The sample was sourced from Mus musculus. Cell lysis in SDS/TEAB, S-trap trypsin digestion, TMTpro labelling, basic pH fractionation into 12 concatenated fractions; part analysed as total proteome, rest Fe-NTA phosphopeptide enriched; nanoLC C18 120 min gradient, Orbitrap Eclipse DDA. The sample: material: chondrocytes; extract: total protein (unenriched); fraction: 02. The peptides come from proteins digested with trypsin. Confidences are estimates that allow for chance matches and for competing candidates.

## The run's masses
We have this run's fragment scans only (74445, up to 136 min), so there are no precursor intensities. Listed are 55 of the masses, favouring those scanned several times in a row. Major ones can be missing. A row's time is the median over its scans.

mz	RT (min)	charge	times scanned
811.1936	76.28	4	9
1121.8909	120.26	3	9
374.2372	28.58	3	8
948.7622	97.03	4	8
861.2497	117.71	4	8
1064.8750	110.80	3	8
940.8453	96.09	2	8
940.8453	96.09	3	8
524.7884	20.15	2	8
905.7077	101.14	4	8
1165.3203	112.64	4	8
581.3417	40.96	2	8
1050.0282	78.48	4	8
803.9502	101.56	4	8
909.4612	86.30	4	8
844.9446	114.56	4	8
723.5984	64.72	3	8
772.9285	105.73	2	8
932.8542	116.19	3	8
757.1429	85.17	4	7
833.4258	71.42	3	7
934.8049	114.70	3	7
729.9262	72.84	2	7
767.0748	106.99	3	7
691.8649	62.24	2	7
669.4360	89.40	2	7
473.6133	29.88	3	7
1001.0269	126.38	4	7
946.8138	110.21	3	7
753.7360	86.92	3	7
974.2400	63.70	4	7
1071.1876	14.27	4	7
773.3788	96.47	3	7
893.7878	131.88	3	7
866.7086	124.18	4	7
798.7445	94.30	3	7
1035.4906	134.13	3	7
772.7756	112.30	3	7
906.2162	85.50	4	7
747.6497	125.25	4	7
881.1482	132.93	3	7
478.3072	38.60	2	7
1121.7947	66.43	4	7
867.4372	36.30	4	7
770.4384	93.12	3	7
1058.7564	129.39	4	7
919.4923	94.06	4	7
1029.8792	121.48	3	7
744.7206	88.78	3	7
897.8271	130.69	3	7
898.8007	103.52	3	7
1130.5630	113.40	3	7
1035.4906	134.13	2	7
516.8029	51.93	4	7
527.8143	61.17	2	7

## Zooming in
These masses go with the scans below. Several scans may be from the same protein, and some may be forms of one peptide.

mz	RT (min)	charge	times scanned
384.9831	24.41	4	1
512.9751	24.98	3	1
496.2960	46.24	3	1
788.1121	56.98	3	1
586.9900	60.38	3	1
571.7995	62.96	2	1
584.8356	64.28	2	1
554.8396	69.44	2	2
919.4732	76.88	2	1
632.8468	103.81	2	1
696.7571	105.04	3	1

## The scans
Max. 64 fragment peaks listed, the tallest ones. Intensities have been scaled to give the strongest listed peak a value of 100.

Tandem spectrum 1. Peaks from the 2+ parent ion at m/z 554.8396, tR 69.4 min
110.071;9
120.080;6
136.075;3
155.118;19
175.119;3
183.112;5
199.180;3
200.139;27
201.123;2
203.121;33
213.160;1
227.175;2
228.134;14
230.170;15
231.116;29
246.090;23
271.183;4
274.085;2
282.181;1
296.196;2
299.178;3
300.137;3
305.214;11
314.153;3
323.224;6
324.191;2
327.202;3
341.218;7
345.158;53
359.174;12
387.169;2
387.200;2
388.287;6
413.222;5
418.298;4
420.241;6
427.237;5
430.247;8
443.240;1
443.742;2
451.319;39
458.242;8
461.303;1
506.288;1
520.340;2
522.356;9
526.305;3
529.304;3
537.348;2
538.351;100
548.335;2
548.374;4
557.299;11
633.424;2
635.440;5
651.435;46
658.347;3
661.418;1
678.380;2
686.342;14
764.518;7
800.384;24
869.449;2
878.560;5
Peak assignments:
m/z 183.112: IS-H2O internal
m/z 199.180: LI-CO internal
m/z 200.139: NL-CO internal
m/z 201.123: IS internal
m/z 203.121: a2+
m/z 227.175: LI internal
m/z 228.134: NL internal
m/z 231.116: b2+
m/z 246.090: MN internal
m/z 305.214: intact tag
m/z 341.218: NLI internal
m/z 345.158: b3+
m/z 359.174: MNL internal
m/z 430.247: a4+
m/z 451.319: y1+
m/z 458.242: b4+
m/z 520.340: y2-H2O+
m/z 538.351: y2+
m/z 633.424: y3-H2O+
m/z 651.435: y3+
m/z 764.518: y4+
m/z 878.560: y5+
Match: VMNLISK(tmtpro)
Probability correct: 98%
Other candidates: nothing close

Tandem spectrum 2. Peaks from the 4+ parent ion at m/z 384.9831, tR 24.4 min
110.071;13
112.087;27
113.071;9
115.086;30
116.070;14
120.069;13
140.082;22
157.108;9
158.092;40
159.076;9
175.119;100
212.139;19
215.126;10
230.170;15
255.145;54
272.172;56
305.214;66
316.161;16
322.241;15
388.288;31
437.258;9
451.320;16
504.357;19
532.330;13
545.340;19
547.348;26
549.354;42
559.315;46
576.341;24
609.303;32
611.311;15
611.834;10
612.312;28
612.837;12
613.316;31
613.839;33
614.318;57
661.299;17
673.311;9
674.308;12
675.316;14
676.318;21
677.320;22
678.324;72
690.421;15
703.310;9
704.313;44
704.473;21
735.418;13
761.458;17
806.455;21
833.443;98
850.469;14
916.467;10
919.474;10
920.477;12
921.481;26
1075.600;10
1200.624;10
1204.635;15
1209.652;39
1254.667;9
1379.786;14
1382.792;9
Peak assignments:
m/z 112.087: Imm-R-NH3
m/z 157.108: y1-H2O+
m/z 158.092: y1-NH3+
m/z 175.119: y1+
m/z 255.145: y2-NH3+
m/z 272.172: y2+
m/z 305.214: intact tag
m/z 437.258: y5-NH3++
m/z 559.315: b2-NH3+
m/z 576.341: b2+
m/z 704.473: y3+
m/z 833.443: b5+
Match: (tmtpro)-RDAADK(tmtpro)PR
Probability correct: 98%
Other candidates: nothing close

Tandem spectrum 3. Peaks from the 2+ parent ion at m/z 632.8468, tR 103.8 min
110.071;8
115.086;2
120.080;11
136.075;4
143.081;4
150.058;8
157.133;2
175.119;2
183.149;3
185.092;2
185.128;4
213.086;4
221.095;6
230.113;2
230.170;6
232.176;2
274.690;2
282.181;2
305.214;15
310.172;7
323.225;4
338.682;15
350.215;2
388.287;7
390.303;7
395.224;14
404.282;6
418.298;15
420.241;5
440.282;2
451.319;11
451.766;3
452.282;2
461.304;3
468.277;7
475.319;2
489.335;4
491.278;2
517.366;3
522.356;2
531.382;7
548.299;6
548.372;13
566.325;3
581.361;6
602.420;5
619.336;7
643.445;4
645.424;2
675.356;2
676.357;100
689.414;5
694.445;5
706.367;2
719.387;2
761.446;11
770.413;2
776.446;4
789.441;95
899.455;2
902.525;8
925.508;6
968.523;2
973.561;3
Peak assignments:
m/z 115.086: AA-CO internal
m/z 143.081: AA internal
m/z 150.058: y1+
m/z 157.133: LA-CO internal
m/z 185.128: LA internal
m/z 221.095: y2+
m/z 305.214: intact tag
m/z 420.241: b1+
m/z 491.278: b2+
m/z 548.299: b3+
m/z 619.336: b4+
m/z 676.357: b5+
m/z 761.446: a6+
m/z 789.441: b6+
m/z 902.525: b7+
m/z 973.561: b8+
Match: (tmtpro)-DAGAGLLAAAM
Probability correct: 99%
Other candidates: nothing close

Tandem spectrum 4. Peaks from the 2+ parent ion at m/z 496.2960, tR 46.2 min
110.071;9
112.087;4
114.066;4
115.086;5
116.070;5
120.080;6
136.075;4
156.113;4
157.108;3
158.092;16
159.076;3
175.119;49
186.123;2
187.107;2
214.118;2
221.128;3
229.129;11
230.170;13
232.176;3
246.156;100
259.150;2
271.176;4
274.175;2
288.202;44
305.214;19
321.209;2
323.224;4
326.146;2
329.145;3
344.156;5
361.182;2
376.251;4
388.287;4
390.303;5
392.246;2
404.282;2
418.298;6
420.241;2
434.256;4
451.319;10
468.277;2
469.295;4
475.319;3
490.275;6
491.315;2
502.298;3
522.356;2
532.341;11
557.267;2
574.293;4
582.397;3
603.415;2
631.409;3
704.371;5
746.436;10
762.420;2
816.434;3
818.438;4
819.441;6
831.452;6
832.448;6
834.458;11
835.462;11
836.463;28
Peak assignments:
m/z 112.087: Imm-R-NH3
m/z 157.108: y1-H2O+
m/z 158.092: y1-NH3+
m/z 175.119: y1+
m/z 214.118: GGV internal
m/z 229.129: y2-NH3+
m/z 246.156: y2+
m/z 305.214: intact tag
m/z 329.145: GGVD internal
m/z 344.156: y3-NH3+
m/z 361.182: y3+
m/z 390.303: a1+
m/z 418.298: b1+
m/z 475.319: b2+
m/z 532.341: b3+
m/z 557.267: y6-NH3+
m/z 574.293: y6+
m/z 603.415: a4+
m/z 631.409: b4+
m/z 746.436: b5+
Match: (tmtpro)-LGGVDAR
Probability correct: 85%
Other candidates: nothing close

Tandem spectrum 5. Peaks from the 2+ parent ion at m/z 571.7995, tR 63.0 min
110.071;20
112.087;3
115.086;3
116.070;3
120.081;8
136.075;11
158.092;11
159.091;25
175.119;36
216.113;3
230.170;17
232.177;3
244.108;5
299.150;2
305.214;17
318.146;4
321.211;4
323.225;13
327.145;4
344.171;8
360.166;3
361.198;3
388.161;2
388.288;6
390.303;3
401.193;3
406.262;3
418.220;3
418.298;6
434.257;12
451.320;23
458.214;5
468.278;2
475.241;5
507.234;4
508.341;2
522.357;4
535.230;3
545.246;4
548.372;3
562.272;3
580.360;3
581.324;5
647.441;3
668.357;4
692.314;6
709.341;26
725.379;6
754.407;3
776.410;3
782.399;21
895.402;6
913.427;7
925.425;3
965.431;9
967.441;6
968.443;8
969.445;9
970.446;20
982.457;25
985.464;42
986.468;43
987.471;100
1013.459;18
Peak assignments:
m/z 112.087: Imm-R-NH3
m/z 120.081: Imm-F
m/z 158.092: y1-NH3+
m/z 159.091: Imm-W
m/z 175.119: y1+
m/z 305.214: intact tag
m/z 344.171: y2-NH3+
m/z 361.198: y2+
m/z 388.161: SGGW internal
m/z 401.193: y3-NH3+
m/z 406.262: a1+
m/z 418.220: y3+
m/z 434.257: b1+
m/z 458.214: y4-NH3+
m/z 475.241: y4+
m/z 545.246: y5-NH3+
m/z 562.272: y5+
m/z 581.324: b2+
m/z 668.357: b3+
m/z 692.314: y6-NH3+
m/z 709.341: y6+
m/z 725.379: b4+
m/z 754.407: a5+
m/z 782.399: b5+
Match: (tmtpro)-EFSGGWR
Probability correct: 99%
Other candidates: nothing close

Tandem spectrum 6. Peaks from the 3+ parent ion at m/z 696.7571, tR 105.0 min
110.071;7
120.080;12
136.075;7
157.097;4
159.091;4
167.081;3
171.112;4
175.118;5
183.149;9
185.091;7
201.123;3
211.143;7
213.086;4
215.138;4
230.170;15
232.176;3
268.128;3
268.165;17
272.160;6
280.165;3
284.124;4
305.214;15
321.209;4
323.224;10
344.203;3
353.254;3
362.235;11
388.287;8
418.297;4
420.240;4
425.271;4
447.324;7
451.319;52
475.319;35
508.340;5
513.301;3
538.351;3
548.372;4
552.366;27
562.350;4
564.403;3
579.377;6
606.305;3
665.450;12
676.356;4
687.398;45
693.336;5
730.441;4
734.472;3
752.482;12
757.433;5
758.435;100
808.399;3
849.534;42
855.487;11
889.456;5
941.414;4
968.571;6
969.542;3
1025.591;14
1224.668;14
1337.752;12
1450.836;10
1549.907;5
Peak assignments:
m/z 157.097: PS-CO internal
m/z 167.081: PS-H2O internal
m/z 171.112: LG internal
m/z 183.149: LP-CO internal
m/z 185.091: PS internal
m/z 201.123: SL internal
m/z 211.143: LP internal
m/z 213.086: PD internal
m/z 215.138: LT internal
m/z 268.165: PLG internal
m/z 272.160: GLT internal
m/z 284.124: PDA internal
m/z 305.214: intact tag
m/z 362.235: b1+
m/z 425.271: y5++
m/z 447.324: a2+
m/z 451.319: y1+
m/z 475.319: b2+
m/z 552.366: y2+
m/z 665.450: y3+
m/z 687.398: b4+
m/z 730.441: a5+
m/z 734.472: y4-H2O+
m/z 752.482: y4+
m/z 758.435: b5+
m/z 849.534: y5+
m/z 855.487: b6+
m/z 968.571: b7+
m/z 1025.591: b8+
Match: (tmtpro)-GLPDAPLGLTPSLTK(tmtpro)
Probability correct: 99%
Other candidates: nothing close

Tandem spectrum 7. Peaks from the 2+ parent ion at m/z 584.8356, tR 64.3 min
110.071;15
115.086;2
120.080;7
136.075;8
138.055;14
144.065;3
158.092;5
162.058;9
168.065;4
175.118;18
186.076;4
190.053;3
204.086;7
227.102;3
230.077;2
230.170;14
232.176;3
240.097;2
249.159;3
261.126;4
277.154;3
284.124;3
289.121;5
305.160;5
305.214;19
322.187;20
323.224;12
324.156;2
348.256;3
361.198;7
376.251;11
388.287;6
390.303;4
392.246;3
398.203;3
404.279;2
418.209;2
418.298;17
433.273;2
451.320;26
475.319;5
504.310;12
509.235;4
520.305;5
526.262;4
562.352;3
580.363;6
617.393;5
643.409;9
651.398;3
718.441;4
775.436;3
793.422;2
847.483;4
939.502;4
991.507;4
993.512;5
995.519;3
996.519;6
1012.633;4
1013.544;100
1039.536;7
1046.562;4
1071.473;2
Peak assignments:
m/z 120.080: Imm-F
m/z 158.092: y1-NH3+
m/z 175.118: y1+
m/z 305.160: y2-NH3+
m/z 305.214: intact tag
m/z 322.187: y2+
m/z 348.256: a1+
m/z 376.251: b1+
m/z 504.310: b2+
m/z 617.393: b3+
m/z 718.441: b4+
m/z 793.422: y6+
m/z 847.483: b5+
Match: (tmtpro)-AQLTEFR
Probability correct: 99%
Other candidates: nothing close

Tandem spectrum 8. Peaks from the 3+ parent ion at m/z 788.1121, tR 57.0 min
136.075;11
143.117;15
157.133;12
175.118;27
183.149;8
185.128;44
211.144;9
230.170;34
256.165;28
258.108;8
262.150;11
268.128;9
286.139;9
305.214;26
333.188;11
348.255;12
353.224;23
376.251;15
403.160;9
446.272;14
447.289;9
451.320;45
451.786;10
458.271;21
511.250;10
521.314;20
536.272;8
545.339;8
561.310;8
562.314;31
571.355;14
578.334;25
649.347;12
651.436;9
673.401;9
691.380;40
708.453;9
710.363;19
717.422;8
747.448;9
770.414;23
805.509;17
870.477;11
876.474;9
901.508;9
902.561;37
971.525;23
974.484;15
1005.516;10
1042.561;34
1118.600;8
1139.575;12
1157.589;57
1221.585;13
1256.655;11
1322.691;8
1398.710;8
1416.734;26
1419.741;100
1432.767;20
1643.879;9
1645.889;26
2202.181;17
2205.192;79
Peak assignments:
m/z 268.128: TSP-H2O internal
m/z 286.139: TSP internal
m/z 305.214: intact tag
m/z 348.255: a1+
m/z 376.251: b1+
m/z 447.289: b2+
m/z 451.320: y1+
m/z 451.786: y6++
m/z 536.272: b8-NH3++
m/z 562.314: b3+
m/z 649.347: b4+
m/z 651.436: y3+
m/z 708.453: y4+
m/z 770.414: b13-H2O++
m/z 805.509: y5+
m/z 902.561: y6+
m/z 974.484: b7-NH3+
Match: (tmtpro)-AADSGERPLATSPPGTVK(tmtpro)
Probability correct: 99%
Other candidates: nothing close

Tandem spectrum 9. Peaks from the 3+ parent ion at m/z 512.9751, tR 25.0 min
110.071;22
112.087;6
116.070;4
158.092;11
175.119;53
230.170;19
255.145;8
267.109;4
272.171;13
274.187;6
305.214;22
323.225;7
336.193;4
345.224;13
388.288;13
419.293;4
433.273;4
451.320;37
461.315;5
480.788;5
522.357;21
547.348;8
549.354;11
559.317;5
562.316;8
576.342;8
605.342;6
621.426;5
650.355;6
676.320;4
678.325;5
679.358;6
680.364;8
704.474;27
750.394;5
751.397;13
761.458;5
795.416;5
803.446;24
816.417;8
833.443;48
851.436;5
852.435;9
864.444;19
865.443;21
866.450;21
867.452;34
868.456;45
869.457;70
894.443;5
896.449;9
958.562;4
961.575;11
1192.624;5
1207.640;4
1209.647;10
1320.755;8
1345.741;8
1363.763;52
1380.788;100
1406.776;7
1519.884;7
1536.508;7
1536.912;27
The same neutral mass as scan 2, at another charge. The peaks in common include scan 2's b2+, b5+, y1+, y2+ and y3+.
Peak assignments:
m/z 112.087: Imm-R-NH3
m/z 158.092: y1-NH3+
m/z 175.119: y1+
m/z 255.145: y2-NH3+
m/z 272.171: y2+
m/z 305.214: intact tag
m/z 461.315: b1+
m/z 559.317: b2-NH3+
m/z 576.342: b2+
m/z 704.474: y3+
m/z 816.417: b5-NH3+
m/z 833.443: b5+
m/z 961.575: y6+
m/z 1536.912: prec+
Match: (tmtpro)-RDAADK(tmtpro)PR
Probability correct: 98%
Other candidates: nothing close

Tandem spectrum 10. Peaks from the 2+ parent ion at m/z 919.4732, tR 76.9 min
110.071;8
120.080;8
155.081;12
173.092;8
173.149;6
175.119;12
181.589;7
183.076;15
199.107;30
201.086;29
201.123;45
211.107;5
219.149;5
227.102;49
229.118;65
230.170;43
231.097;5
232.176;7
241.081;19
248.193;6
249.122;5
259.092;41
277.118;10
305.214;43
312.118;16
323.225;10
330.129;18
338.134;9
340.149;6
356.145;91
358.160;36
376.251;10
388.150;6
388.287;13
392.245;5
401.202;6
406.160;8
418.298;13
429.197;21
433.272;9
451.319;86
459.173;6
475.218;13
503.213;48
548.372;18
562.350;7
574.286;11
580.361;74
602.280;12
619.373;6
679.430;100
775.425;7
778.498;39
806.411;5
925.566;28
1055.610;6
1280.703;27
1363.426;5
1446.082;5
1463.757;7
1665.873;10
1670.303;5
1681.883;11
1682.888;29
Peak assignments:
m/z 120.080: Imm-F
m/z 173.092: EA-CO internal
m/z 183.076: EA-H2O internal
m/z 199.107: EP-CO internal
m/z 201.086: EA internal
m/z 201.123: a2+
m/z 211.107: b2-H2O+
m/z 227.102: EP internal
m/z 229.118: b2+
m/z 231.097: EE-CO internal
m/z 241.081: EE-H2O internal
m/z 249.122: EF-CO internal
m/z 259.092: EE internal
m/z 277.118: EF internal
m/z 305.214: intact tag
m/z 312.118: EEA-H2O internal
m/z 330.129: EEA internal
m/z 338.134: EPE-H2O internal
m/z 340.149: b3-H2O+
m/z 356.145: EPE internal
m/z 358.160: b3+
m/z 388.150: EEF-H2O internal
m/z 401.202: a4+
m/z 406.160: EEF internal
m/z 429.197: b4+
m/z 451.319: y1+
m/z 459.173: EEAE internal
m/z 503.213: PEEF internal
m/z 562.350: y2-H2O+
m/z 580.361: y2+
m/z 602.280: PEEFV internal
m/z 679.430: y3+
m/z 778.498: y4+
m/z 925.566: y5+
m/z 1280.703: y8+
m/z 1463.757: y10-NH3+
Match: VEEAEPEEFVVEK(tmtpro)
Probability correct: 99%
Other candidates: nothing close

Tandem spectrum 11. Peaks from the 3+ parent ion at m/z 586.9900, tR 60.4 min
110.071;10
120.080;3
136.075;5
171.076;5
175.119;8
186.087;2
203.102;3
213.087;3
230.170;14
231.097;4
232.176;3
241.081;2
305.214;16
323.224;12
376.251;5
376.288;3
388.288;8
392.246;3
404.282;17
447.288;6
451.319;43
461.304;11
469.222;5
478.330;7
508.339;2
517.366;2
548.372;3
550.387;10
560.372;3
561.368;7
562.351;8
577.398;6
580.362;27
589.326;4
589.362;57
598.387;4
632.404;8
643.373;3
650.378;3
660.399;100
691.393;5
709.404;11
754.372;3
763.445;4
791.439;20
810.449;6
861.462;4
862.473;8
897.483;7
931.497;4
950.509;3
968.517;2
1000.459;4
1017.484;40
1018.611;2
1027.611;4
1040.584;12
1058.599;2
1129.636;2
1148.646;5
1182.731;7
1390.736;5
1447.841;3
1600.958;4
Peak assignments:
m/z 186.087: GQ internal
m/z 203.102: TE-CO internal
m/z 213.087: TE-H2O internal
m/z 231.097: TE internal
m/z 305.214: intact tag
m/z 376.288: a1+
m/z 404.282: b1+
m/z 451.319: y1+
m/z 461.304: b2+
m/z 561.368: a3+
m/z 562.351: y2-H2O+
m/z 580.362: y2+
m/z 589.362: b3+
m/z 632.404: a4+
m/z 643.373: b4-NH3+
m/z 660.399: b4+
m/z 691.393: y3-H2O+
m/z 709.404: y3+
m/z 763.445: a5+
m/z 791.439: b5+
m/z 810.449: y4+
m/z 862.473: b6+
m/z 897.483: y5+
m/z 931.497: b7-H2O+
m/z 950.509: y6-H2O+
m/z 968.517: y6+
Match: (tmtpro)-VGQAMASTEEK(tmtpro)
Probability correct: 99%
Other candidates: nothing close

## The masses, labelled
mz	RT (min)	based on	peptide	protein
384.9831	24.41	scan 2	(tmtpro)-RDAADK(tmtpro)PR	Cbx3
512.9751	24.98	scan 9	(tmtpro)-RDAADK(tmtpro)PR	Cbx3
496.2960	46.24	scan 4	(tmtpro)-LGGVDAR	Hexim1
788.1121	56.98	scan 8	(tmtpro)-AADSGERPLATSPPGTVK(tmtpro)	Wiz (or a close relative)
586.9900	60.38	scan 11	(tmtpro)-VGQAMASTEEK(tmtpro)	Stt3a
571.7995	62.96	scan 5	(tmtpro)-EFSGGWR	Abcf3
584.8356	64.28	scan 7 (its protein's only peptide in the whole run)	(tmtpro)-AQLTEFR	Orc2 (rests on one peptide)
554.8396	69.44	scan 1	VMNLISK(tmtpro)	St13
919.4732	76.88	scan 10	VEEAEPEEFVVEK(tmtpro)	Cbx3
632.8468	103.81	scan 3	(tmtpro)-DAGAGLLAAAM	Stt3a
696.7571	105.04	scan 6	(tmtpro)-GLPDAPLGLTPSLTK(tmtpro)	Wiz (or a close relative)

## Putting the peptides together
- Scans 2, 9 and 10: 2 peptides of Chromobox protein homolog 3 (Cbx3, P23198). These scans cover residues 22-34 and 108-115 of its 183 residues.
- Scans 3 and 11: 2 peptides of Dolichyl-diphosphooligosaccharide--protein glycosyltransferase subunit STT3A (Stt3a, P46978). These scans cover residues 140-150 and 555-565 of its 705 residues.
- Scans 6 and 8: 2 peptides of Isoform 2 of Protein Wiz (Wiz, O88286-3). These scans cover residues 250-264 and 837-854 of its 982 residues. Each could also come from a close relative.